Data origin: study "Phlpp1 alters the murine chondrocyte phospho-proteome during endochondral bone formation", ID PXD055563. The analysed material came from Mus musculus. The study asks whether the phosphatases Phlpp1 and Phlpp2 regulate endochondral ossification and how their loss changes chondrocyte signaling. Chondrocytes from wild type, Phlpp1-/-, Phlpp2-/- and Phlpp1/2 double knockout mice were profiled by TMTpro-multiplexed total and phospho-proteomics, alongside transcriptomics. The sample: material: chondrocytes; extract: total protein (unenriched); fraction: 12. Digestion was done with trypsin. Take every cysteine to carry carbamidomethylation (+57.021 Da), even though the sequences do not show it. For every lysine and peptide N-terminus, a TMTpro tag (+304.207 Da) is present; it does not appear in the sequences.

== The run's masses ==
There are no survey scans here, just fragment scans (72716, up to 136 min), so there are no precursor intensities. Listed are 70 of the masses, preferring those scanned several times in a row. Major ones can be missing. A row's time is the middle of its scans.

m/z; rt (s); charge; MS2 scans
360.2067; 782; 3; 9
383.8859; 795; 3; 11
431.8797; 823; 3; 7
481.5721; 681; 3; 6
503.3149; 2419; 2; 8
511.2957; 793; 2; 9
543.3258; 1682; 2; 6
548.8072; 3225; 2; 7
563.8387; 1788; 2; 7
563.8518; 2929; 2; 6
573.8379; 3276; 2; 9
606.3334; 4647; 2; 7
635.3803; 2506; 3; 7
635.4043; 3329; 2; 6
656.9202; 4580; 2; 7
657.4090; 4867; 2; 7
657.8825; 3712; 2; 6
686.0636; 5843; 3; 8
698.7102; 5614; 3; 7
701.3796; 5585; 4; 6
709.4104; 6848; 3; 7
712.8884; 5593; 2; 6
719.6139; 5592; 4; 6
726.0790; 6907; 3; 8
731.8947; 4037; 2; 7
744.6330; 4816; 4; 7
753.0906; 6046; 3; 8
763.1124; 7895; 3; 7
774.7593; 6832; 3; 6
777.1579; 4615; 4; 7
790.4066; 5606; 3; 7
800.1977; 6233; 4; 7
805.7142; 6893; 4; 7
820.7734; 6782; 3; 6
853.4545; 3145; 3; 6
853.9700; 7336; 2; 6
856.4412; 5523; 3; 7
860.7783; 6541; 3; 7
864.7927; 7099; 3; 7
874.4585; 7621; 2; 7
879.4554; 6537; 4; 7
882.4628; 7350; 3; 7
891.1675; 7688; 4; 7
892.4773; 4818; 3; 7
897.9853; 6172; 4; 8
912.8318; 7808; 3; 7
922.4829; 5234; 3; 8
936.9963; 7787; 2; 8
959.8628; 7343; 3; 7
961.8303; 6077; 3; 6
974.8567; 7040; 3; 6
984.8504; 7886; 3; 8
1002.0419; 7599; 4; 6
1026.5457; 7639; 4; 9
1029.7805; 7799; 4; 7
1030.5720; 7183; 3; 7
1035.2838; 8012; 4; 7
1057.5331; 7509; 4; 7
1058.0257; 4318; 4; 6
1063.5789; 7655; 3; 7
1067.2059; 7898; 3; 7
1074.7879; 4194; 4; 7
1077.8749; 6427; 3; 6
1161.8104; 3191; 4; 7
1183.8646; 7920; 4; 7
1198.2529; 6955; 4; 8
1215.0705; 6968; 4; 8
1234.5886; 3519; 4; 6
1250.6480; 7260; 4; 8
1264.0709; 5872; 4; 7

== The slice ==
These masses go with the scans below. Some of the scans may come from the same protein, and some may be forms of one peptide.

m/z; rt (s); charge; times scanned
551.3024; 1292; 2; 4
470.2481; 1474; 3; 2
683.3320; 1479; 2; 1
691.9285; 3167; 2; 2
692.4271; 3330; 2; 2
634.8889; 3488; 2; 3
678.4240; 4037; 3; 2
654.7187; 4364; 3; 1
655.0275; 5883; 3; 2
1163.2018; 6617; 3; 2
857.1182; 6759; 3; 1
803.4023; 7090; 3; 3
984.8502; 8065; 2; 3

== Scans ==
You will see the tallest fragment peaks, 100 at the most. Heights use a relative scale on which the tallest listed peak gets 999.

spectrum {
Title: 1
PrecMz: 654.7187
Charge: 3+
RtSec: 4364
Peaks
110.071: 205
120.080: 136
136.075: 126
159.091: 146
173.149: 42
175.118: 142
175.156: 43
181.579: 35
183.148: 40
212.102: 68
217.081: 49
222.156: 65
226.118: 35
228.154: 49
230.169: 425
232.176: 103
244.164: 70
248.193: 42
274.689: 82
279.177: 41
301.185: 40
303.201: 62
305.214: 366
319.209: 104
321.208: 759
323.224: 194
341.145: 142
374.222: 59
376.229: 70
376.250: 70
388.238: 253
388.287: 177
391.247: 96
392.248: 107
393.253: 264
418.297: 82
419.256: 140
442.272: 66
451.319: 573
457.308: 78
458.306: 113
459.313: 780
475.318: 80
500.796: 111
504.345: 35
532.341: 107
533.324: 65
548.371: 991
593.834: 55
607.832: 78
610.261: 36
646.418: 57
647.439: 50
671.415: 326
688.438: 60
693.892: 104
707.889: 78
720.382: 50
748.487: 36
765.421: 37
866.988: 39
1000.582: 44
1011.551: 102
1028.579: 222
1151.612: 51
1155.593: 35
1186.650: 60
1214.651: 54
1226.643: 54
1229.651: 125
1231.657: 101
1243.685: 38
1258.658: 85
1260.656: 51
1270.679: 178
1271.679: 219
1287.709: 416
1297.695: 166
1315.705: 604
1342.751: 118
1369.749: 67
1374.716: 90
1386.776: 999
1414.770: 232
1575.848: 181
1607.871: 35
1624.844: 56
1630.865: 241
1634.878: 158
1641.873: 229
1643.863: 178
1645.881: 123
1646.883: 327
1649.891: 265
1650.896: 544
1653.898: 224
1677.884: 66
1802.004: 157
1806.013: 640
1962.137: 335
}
Peak assignments:
* 159.09 = Imm-W
* 274.69 = y2++
* 305.21 = whole tag
* 341.15 = internal-PNE
* 393.25 = b4++
* 419.26 = b1
* 451.32 = y1
* 504.35 = a2
* 532.34 = b2
* 548.37 = y2
* 607.83 = b7++
* 647.44 = y3
* 671.42 = b3-NH3
* 688.44 = b3
* 707.89 = b9++
* 748.49 = y4
* 1000.58 = a6
* 1011.55 = b6-NH3
* 1028.58 = b6
* 1214.65 = b7
* 1287.71 = a8
* 1297.70 = b8-H2O
* 1315.71 = b8
* 1386.78 = a9
* 1414.77 = b9
* 1962.14 = prec
Peptide: NIRPNEWTVPK
Assignment confidence: 0.99
Protein: D-glucuronyl C5-epimerase (Glce, Q9EPS3)

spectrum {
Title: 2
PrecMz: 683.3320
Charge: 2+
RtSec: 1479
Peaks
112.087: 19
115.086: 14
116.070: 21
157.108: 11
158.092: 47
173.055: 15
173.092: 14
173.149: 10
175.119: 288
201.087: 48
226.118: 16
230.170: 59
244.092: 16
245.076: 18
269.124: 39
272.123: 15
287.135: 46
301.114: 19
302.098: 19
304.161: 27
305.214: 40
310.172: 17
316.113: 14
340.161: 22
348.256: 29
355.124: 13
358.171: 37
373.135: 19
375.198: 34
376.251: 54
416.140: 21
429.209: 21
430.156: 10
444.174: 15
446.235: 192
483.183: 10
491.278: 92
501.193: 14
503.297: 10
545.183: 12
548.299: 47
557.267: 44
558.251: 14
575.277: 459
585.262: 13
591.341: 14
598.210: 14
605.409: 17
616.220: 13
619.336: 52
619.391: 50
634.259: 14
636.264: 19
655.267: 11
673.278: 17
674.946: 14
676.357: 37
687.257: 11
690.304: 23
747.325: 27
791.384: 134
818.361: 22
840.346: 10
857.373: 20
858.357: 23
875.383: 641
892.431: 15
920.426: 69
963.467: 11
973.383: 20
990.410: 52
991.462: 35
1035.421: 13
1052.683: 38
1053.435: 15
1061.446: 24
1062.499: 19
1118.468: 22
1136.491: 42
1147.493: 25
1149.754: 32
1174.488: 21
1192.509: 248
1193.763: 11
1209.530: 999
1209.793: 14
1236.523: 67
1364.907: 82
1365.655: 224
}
Peak assignments:
* 112.09 = Imm-R-NH3
* 157.11 = y1-H2O
* 158.09 = y1-NH3
* 173.06 = internal-DG
* 173.09 = internal-EA-CO
* 175.12 = y1
* 201.09 = internal-EA
* 244.09 = internal-DGA
* 245.08 = internal-DE
* 272.12 = internal-EAA
* 287.14 = y2-NH3
* 301.11 = internal-DGAG
* 302.10 = internal-GDE
* 304.16 = y2
* 305.21 = whole tag
* 316.11 = internal-DEA
* 348.26 = a1
* 358.17 = y3-NH3
* 373.14 = internal-AGDE
* 375.20 = y3
* 376.25 = b1
* 429.21 = y4-NH3
* 446.24 = y4
* 491.28 = b2
* 548.30 = b3
* 557.27 = y5-H2O
* 558.25 = y5-NH3
* 575.28 = y5
* 591.34 = a4
* 619.34 = b4
* 673.28 = y6-NH3
* 676.36 = b5
* 690.30 = y6
* 747.33 = y7
* 791.38 = b6
* 818.36 = y8
* 857.37 = y9-H2O
* 858.36 = y9-NH3
* 875.38 = y9
* 892.43 = a7
* 920.43 = b7
* 963.47 = a8
* 973.38 = y10-NH3
* 990.41 = y10
* 991.46 = b8
* 1062.50 = b9
* 1365.66 = prec
Peptide: ADGAGDEAAER
Assignment confidence: 0.99
Protein: Solute carrier family 12 member 7 (Slc12a7, Q9WVL3)

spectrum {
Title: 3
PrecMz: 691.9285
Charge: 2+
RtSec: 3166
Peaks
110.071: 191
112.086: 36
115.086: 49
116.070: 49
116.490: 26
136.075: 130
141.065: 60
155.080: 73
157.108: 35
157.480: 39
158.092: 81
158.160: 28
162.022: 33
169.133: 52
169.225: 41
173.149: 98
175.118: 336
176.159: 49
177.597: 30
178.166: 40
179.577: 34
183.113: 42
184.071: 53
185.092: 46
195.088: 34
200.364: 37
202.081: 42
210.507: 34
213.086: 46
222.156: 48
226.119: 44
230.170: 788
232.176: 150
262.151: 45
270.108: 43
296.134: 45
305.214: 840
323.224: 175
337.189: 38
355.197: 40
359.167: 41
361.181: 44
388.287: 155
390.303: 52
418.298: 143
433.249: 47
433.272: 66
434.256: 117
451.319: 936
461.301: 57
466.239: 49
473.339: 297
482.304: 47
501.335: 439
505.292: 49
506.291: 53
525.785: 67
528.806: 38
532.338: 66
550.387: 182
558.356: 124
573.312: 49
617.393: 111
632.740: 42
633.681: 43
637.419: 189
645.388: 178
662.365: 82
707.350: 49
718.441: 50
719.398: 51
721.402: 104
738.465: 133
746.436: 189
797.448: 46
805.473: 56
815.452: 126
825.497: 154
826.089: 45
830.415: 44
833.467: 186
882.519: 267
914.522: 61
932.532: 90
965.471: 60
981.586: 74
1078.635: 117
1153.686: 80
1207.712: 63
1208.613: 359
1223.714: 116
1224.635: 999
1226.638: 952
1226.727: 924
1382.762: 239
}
Peak assignments:
* 305.21 = whole tag
* 433.25 = y6-NH3++
* 451.32 = y1
* 473.34 = a2
* 501.34 = b2
* 550.39 = y2
* 558.36 = b3
* 617.39 = a4
* 637.42 = y3
* 645.39 = b4
* 718.44 = a5
* 738.47 = y4
* 746.44 = b5
* 805.47 = a6
* 815.45 = b6-H2O
* 825.50 = y5
* 833.47 = b6
* 882.52 = y6
* 914.52 = b7-H2O
* 932.53 = b7
* 981.59 = y7
Peptide: PVGSTSVK
Assignment confidence: 0.99
Protein: PDZ and LIM domain protein 5 (Pdlim5, Q8CI51)

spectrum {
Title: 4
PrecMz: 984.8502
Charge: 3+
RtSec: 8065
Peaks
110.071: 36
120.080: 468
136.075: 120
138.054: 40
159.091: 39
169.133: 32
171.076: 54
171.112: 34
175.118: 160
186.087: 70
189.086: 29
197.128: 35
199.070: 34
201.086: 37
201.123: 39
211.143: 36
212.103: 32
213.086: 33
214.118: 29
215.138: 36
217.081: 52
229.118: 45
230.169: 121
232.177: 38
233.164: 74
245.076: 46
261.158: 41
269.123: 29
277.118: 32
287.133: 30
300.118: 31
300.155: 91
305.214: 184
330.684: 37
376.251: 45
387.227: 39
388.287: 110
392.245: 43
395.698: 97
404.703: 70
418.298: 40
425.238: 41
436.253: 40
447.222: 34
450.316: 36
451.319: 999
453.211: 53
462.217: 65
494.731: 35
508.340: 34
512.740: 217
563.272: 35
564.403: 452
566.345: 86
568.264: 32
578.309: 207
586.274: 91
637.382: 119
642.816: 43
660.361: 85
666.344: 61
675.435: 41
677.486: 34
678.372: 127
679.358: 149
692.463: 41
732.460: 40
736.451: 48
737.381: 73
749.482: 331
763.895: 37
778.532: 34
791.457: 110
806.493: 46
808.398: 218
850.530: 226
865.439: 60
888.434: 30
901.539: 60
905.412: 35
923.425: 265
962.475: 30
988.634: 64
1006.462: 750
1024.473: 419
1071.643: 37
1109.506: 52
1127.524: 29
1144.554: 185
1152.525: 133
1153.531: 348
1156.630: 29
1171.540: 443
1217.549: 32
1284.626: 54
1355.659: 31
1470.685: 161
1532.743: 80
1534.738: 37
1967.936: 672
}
Peak assignments:
* 110.07 = Imm-H
* 120.08 = Imm-F
* 214.12 = internal-AAA
* 392.25 = b1
* 451.32 = y1
* 808.40 = b5
* 905.41 = b6-H2O
* 923.43 = b6
* 1006.46 = b7-H2O
* 1024.47 = b7
* 1153.53 = b8-H2O
* 1171.54 = b8
Peptide: SQSSNDTFPTAMHIAAAVEVHK as its M+3 isotope
Assignment confidence: 0.60
Protein: Fumarate hydratase, mitochondrial (Fh, P97807), if the peptide is right

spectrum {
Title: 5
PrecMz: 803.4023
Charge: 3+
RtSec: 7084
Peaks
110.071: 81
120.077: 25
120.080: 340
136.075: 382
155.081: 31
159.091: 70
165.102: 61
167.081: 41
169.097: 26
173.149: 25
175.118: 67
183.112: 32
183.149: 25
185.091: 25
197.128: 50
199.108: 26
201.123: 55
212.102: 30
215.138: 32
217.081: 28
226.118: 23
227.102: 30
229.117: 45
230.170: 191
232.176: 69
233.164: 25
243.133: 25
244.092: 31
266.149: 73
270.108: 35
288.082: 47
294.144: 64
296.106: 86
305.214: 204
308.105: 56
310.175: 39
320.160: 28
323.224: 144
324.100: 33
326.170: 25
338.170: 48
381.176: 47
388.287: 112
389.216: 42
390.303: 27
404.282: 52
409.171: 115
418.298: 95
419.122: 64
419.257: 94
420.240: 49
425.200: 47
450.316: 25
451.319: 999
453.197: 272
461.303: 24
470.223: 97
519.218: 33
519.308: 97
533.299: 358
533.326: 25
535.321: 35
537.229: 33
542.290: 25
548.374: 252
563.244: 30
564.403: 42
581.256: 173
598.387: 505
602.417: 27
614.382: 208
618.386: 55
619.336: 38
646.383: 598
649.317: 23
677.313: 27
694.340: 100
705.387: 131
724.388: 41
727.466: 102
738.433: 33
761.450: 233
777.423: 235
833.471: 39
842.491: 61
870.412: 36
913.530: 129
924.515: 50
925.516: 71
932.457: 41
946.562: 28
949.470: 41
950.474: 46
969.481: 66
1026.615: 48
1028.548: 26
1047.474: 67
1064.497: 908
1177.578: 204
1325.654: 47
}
Peak assignments:
* 120.08 = Imm-F
* 136.08 = Imm-Y
* 201.12 = internal-DI-CO
* 229.12 = internal-DI
* 288.08 = internal-GDD
* 296.11 = internal-CY-CO
* 305.21 = whole tag
* 308.11 = internal-FC
* 324.10 = internal-CY
* 419.12 = internal-MGDD
* 419.26 = b1
* 451.32 = y1
* 533.30 = b2
* 598.39 = y2
* 618.39 = a3
* 646.38 = b3
* 761.45 = y3
* 777.42 = b4
* 924.52 = y4
* 949.47 = b6
* 950.47 = b6 M+1
* 1047.47 = b7-NH3
* 1064.50 = b7
* 1177.58 = b8
Peptide: NNLMGDDIFCYYFK
Assignment confidence: 0.99
Protein: Protein O-glucosyltransferase 2 (Poglut2, Q9JHP7)

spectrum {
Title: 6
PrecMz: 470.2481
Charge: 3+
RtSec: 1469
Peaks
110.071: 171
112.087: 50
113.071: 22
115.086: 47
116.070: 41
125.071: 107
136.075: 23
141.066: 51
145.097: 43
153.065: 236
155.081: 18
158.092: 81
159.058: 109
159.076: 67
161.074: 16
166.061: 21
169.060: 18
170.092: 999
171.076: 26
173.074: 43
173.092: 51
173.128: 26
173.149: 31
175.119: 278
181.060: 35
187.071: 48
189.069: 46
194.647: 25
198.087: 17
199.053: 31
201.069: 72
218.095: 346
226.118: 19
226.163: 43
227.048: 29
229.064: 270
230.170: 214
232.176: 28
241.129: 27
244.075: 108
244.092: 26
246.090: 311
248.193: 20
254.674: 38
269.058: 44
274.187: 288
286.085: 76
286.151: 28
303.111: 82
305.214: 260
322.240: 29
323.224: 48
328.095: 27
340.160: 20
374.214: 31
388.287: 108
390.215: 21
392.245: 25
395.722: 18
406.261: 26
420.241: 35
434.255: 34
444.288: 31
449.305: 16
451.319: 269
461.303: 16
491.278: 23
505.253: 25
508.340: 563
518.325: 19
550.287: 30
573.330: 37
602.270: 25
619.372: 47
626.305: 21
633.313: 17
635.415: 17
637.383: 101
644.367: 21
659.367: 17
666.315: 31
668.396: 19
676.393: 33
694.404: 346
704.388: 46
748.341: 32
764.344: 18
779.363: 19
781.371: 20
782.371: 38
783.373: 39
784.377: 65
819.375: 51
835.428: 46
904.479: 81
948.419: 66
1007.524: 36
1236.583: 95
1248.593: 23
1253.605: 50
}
Peak assignments:
* 112.09 = Imm-R-NH3
* 158.09 = y1-NH3
* 175.12 = y1
* 286.15 = y2-NH3
* 305.21 = whole tag
* 374.21 = y3
* 395.72 = b4++
* 505.25 = y4
* 573.33 = b2-NH3
* 602.27 = y5-NH3
* 644.37 = b3-NH3
* 748.34 = y6
* 819.38 = y7
* 904.48 = b5
* 948.42 = y8
Peptide: REAENMAQR
Assignment confidence: 0.90
Protein: Tuftelin-interacting protein 11 (Tfip11, Q9ERA6)

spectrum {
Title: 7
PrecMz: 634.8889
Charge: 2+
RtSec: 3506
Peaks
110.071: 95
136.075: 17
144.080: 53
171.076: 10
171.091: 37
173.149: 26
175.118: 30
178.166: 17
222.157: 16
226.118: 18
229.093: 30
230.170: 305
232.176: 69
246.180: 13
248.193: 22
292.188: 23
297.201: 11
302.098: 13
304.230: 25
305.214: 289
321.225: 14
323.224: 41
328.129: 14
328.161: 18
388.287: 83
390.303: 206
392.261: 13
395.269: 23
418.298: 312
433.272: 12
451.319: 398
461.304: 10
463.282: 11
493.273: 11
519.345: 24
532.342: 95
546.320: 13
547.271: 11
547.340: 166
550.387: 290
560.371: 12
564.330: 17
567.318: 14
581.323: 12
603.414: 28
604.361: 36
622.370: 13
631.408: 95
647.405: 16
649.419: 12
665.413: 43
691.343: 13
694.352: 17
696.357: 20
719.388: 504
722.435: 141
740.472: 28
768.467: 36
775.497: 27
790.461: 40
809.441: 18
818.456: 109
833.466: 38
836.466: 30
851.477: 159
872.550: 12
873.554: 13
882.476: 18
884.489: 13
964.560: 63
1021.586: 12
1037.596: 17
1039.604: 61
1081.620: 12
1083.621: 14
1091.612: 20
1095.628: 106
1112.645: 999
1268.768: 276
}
Peak assignments: nothing assigned
Peptide: unassigned

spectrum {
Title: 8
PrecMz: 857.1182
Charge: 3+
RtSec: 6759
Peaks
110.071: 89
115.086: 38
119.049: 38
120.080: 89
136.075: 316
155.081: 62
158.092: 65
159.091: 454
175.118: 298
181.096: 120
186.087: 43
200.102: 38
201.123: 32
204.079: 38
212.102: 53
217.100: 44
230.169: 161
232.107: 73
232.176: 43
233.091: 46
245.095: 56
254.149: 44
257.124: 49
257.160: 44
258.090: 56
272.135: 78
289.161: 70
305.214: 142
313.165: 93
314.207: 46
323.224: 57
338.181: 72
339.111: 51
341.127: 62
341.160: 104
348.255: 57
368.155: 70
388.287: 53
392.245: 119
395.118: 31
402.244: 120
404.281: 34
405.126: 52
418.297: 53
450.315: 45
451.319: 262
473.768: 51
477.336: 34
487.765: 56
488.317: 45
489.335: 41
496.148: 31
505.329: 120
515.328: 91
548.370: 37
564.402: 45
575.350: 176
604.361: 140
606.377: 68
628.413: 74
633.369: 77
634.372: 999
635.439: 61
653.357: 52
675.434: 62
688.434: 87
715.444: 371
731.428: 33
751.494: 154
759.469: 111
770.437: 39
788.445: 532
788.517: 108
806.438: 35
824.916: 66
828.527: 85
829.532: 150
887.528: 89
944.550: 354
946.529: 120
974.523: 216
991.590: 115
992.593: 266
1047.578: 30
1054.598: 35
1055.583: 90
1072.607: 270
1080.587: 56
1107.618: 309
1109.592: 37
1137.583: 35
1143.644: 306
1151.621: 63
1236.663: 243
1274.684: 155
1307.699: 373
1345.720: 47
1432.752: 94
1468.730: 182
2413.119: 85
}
Peak assignments:
* 136.08 = Imm-Y
* 155.08 = internal-PG
* 158.09 = y1-NH3
* 159.09 = Imm-W
* 175.12 = y1
* 186.09 = internal-QG
* 200.10 = internal-AQ
* 201.12 = internal-IS
* 257.12 = internal-AQG
* 257.16 = y2-NH3
* 305.21 = whole tag
* 314.21 = internal-TLV
* 341.16 = internal-PGW
* 392.25 = b1
* 477.34 = a2
* 488.32 = y4
* 505.33 = b2
* 575.35 = y5
* 606.38 = a3
* 634.37 = b3
* 688.43 = y6
* 731.43 = b4
* 759.47 = y7
* 770.44 = b5-H2O
* 788.45 = b5
* 887.53 = y8
* 944.55 = y9
* 946.53 = a6
* 974.52 = b6
* 1054.60 = y10-H2O
* 1055.58 = y10-NH3
* 1072.61 = y10
* 1109.59 = a7
* 1137.58 = b7
* 1143.64 = y11
* 1274.68 = y12
* 1345.72 = y13
* 1432.75 = y14
Peptide: SLEPGWYSAMAQGQAISTLVR
Assignment confidence: 0.99
Protein: D-glucuronyl C5-epimerase (Glce, Q9EPS3)

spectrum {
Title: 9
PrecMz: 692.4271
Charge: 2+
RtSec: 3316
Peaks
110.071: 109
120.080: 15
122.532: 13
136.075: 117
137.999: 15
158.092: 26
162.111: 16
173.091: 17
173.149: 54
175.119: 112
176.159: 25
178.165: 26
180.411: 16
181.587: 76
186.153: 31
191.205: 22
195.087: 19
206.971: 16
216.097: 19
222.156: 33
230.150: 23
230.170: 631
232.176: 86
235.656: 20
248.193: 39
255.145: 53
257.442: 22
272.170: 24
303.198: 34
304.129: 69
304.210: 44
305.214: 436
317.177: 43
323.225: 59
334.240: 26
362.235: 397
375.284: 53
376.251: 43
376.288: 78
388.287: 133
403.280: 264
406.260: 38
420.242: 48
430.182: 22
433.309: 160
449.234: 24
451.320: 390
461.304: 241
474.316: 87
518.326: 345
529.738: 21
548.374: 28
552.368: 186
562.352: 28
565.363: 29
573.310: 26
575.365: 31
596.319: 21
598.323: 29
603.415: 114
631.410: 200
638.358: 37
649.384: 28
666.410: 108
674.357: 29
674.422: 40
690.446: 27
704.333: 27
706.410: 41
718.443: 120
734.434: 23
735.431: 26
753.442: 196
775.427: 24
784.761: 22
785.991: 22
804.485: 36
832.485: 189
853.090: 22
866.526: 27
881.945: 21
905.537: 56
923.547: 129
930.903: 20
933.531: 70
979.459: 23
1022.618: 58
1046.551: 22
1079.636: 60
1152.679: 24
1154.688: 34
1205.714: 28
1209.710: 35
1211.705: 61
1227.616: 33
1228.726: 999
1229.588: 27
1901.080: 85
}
Peak assignments:
* 305.21 = whole tag
* 334.24 = a1
* 362.24 = b1
* 433.31 = a2
* 451.32 = y1
* 461.30 = b2
* 518.33 = b3
* 552.37 = y2
* 603.42 = a4
* 631.41 = b4
* 649.38 = y3-NH3
* 666.41 = y3
* 690.45 = a5
* 718.44 = b5
* 735.43 = y4-H2O
* 753.44 = y4
* 804.49 = a6
* 832.49 = b6
* 866.53 = y5
* 905.54 = y6-H2O
* 923.55 = y6
* 933.53 = b7
* 1022.62 = y7
Peptide: GVGLSNTK
Assignment confidence: 0.99
Protein: D-glucuronyl C5-epimerase (Glce, Q9EPS3)

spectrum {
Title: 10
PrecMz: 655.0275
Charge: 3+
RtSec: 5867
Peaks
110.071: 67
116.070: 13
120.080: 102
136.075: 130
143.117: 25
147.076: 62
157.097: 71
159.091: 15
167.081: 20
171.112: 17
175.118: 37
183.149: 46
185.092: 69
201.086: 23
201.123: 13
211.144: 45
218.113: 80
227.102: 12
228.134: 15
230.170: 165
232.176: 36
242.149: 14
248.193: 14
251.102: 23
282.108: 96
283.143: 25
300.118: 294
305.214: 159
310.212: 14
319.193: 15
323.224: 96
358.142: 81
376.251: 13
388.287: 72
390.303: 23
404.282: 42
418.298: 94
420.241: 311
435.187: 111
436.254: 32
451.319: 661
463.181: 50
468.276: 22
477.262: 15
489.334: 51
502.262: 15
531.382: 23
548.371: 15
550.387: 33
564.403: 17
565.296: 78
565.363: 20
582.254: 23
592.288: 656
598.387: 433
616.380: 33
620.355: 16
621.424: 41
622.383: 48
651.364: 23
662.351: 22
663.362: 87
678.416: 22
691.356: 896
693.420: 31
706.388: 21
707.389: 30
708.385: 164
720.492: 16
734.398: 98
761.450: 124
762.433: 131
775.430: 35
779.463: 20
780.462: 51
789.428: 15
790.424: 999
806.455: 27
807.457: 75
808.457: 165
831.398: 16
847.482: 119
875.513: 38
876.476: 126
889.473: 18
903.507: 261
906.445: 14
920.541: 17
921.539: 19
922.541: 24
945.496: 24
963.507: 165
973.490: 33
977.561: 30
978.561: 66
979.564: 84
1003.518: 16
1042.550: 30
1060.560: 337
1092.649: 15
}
Peak assignments:
* 120.08 = Imm-F
* 136.08 = Imm-Y
* 157.10 = internal-PS-CO
* 167.08 = internal-PS-H2O
* 183.15 = internal-IP-CO
* 185.09 = internal-PS
* 211.14 = internal-IP
* 282.11 = internal-PSD-H2O
* 300.12 = internal-PSD
* 305.21 = whole tag
* 310.21 = internal-VIP
* 420.24 = b1
* 451.32 = y1
* 463.18 = internal-PSDY
* 477.26 = b2
* 592.29 = b3
* 598.39 = y2
* 663.36 = a4
* 691.36 = b4
* 761.45 = y3
* 762.43 = a5
* 790.42 = b5
* 875.51 = a6
* 876.48 = y4
* 903.51 = b6
* 945.50 = y5-H2O
* 963.51 = y5
* 1042.55 = y6-H2O
* 1060.56 = y6
Peptide: N[+0.9840]GDVVIPSDYFK
Assignment confidence: 0.99
Protein: Neogenin (Neo1, P97798)

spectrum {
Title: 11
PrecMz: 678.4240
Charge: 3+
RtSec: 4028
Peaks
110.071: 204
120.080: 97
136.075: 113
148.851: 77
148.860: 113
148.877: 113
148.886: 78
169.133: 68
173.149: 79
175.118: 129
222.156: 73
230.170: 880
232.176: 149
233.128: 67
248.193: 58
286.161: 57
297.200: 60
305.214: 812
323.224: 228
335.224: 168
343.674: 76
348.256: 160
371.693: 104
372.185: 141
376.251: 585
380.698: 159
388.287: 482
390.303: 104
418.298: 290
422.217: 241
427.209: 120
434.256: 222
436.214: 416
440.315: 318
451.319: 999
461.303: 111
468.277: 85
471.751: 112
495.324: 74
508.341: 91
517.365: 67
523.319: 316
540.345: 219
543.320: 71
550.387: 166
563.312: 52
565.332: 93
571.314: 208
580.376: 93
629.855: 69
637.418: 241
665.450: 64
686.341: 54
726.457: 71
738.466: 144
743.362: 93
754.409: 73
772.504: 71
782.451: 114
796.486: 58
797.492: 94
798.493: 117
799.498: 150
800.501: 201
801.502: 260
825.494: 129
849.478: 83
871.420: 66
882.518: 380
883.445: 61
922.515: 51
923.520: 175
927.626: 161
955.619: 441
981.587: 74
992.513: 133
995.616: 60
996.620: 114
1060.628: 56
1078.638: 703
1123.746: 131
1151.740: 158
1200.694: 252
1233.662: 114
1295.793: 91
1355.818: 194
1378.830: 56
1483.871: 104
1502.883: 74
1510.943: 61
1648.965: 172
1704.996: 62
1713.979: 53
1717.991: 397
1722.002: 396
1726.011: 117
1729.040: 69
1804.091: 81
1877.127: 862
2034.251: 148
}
Relative to scan 3, the neutral mass is about 650.41 Da heavier. Shared peaks include scan 3's y1, y2, y3, y4, y5, y6 and y7. Moved by the same mass: that scan's b2 to 1151.74 (b5 here), b4 to 1295.79 (b7 here), b6 to 1483.87 (b9 here).
Peak assignments:
* 120.08 = Imm-F
* 305.21 = whole tag
* 348.26 = a1
* 376.25 = b1
* 451.32 = y1
* 495.32 = a2
* 523.32 = b2
* 550.39 = y2
* 637.42 = y3
* 738.47 = y4
* 825.49 = y5
* 882.52 = y6
* 927.63 = a3
* 955.62 = b3
* 981.59 = y7
* 1060.63 = y8-H2O
* 1078.64 = y8
* 1123.75 = a5
* 1151.74 = b5
* 1295.79 = b7
* 1378.83 = b8-H2O
* 1483.87 = b9
* 1510.94 = y9
Peptide: AFKPVGSTSVK
Assignment confidence: 0.99
Protein: PDZ and LIM domain protein 5 (Pdlim5, Q8CI51)

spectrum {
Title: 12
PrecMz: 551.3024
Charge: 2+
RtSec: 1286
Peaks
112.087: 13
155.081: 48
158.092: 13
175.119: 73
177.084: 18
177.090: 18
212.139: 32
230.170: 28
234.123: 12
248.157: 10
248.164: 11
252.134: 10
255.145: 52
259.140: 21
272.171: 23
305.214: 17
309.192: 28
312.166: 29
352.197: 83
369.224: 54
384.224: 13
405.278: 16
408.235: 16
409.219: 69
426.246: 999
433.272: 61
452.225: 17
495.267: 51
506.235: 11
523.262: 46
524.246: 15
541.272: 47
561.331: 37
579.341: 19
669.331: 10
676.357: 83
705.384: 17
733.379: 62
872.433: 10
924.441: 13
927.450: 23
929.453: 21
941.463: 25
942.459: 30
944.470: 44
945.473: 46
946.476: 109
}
Peak assignments:
* 112.09 = Imm-R-NH3
* 155.08 = internal-GP
* 158.09 = y1-NH3
* 175.12 = y1
* 252.13 = internal-GPP
* 255.15 = y2-NH3
* 272.17 = y2
* 305.21 = whole tag
* 352.20 = y3-NH3
* 369.22 = y3
* 405.28 = a1
* 408.24 = y4-H2O
* 409.22 = y4-NH3
* 426.25 = y4
* 433.27 = b1
* 524.25 = y5-NH3
* 541.27 = y5
* 561.33 = b2
* 669.33 = y6
* 676.36 = b3
* 705.38 = a4
* 733.38 = b4
Peptide: QQN[+0.9840]GPPR
Assignment confidence: 0.99
Protein: PDZ and LIM domain protein 5 (Pdlim5, Q8CI51)

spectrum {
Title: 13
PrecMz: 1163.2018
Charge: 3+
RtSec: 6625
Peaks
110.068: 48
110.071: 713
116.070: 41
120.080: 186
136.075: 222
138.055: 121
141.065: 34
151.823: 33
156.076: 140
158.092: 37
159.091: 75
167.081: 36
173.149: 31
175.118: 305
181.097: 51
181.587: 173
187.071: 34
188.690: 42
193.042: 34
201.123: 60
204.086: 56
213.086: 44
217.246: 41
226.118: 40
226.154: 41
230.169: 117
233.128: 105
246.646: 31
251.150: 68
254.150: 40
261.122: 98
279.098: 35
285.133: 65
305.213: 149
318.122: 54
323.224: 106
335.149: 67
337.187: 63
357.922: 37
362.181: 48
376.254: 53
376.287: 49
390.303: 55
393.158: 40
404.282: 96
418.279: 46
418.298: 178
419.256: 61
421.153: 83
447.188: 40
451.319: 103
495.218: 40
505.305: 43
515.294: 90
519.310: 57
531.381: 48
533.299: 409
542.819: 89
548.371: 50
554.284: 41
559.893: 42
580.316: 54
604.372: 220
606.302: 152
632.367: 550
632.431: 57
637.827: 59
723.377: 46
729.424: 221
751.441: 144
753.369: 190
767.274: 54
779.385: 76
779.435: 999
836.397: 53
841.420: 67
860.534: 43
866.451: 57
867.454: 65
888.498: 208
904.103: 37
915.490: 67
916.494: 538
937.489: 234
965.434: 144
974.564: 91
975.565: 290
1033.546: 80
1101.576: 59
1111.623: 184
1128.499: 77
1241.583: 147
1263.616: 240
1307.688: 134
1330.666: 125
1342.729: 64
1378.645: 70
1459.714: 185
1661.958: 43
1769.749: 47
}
Peak assignments:
* 110.07 = Imm-H
* 120.08 = Imm-F
* 136.08 = Imm-Y
* 158.09 = y1-NH3
* 175.12 = y1
* 187.07 = internal-GE
* 233.13 = internal-PY-CO
* 251.15 = internal-HL
* 261.12 = internal-PY
* 279.10 = internal-DY
* 285.13 = internal-FH
* 305.21 = whole tag
* 318.12 = y2-NH3
* 335.15 = y2
* 419.26 = b1
* 421.15 = internal-PYC
* 447.19 = internal-GEPY
* 495.22 = internal-HLED
* 505.31 = a2
* 515.29 = b6++
* 533.30 = b2
* 604.37 = a3
* 606.30 = y5
* 632.37 = b3
* 751.44 = a4
* 753.37 = y6
* 779.44 = b4
* 866.45 = y7
* 888.50 = a5
* 916.49 = b5
* 937.49 = y8
* 1263.62 = y10
* 1330.67 = b9
* 1378.65 = y11
* 1459.71 = b10
Peptide: NNVFHLEDGEPYCETDYYALFGTICR
Assignment confidence: 0.99
Protein: PDZ and LIM domain protein 5 (Pdlim5, Q8CI51)

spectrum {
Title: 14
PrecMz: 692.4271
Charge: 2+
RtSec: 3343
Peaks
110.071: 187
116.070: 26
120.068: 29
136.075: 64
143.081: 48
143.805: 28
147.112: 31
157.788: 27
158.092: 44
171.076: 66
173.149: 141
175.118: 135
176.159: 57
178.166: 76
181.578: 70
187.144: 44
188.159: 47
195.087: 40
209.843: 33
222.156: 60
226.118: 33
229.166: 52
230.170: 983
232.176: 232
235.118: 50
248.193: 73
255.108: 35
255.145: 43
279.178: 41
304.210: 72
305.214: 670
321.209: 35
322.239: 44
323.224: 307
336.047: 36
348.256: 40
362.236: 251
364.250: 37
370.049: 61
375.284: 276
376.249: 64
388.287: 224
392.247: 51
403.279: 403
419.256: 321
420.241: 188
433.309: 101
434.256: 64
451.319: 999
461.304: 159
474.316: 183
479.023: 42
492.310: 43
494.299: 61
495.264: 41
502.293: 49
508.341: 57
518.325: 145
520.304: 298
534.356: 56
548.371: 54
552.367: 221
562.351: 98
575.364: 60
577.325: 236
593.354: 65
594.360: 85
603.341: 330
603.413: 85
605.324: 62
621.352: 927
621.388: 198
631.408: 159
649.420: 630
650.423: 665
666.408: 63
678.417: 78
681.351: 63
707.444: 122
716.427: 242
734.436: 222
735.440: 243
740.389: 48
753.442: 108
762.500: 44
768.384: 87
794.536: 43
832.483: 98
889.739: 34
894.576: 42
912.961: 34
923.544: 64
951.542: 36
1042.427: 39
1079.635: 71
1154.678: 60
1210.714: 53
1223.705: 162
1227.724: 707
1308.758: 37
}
The same precursor as scan 9 and at about the same time. The peaks in common include that scan's b3, b4, b6, y1, y2, y3, y4 and y6.
Peak assignments:
* 305.21 = whole tag
* 362.24 = b1
* 433.31 = a2
* 451.32 = y1
* 461.30 = b2
* 518.33 = b3
* 534.36 = y2-H2O
* 552.37 = y2
* 603.41 = a4
* 631.41 = b4
* 666.41 = y3
* 753.44 = y4
* 832.48 = b6
* 923.54 = y6
Peptide: GVGLSNTK
Assignment confidence: 0.95
Protein: D-glucuronyl C5-epimerase (Glce, Q9EPS3)

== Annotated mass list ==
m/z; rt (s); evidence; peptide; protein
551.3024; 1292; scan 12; QQN[+0.9840]GPPR; Pdlim5
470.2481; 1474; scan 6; REAENMAQR; Tfip11
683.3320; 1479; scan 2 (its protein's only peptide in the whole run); ADGAGDEAAER; Slc12a7 (rests on one peptide)
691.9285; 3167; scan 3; PVGSTSVK; Pdlim5
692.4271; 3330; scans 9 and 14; GVGLSNTK; Glce
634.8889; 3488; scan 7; unlabelled; -
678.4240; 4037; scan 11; AFKPVGSTSVK; Pdlim5
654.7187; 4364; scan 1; NIRPNEWTVPK; Glce
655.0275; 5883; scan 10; N[+0.9840]GDVVIPSDYFK; Neo1
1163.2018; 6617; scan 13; NNVFHLEDGEPYCETDYYALFGTICR; Pdlim5
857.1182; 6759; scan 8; SLEPGWYSAMAQGQAISTLVR; Glce
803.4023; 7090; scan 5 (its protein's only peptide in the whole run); NNLMGDDIFCYYFK; Poglut2 (rests on one peptide)
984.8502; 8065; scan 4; SQSSNDTFPTAMHIAAAVEVHK as its M+3 isotope (uncertain); Fh, if the peptide is right

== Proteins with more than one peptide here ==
- Scans 1, 8, 9 and 14: 3 peptides of D-glucuronyl C5-epimerase (Glce, Q9EPS3). These scans cover residues 245-255, 362-369 and 437-457 of its 618 residues.
- Scans 3, 11, 12 and 13: 4 peptides of PDZ and LIM domain protein 5 (Pdlim5, Q8CI51). These scans cover residues 234-240, 348-358 and 509-534 of its 591 residues.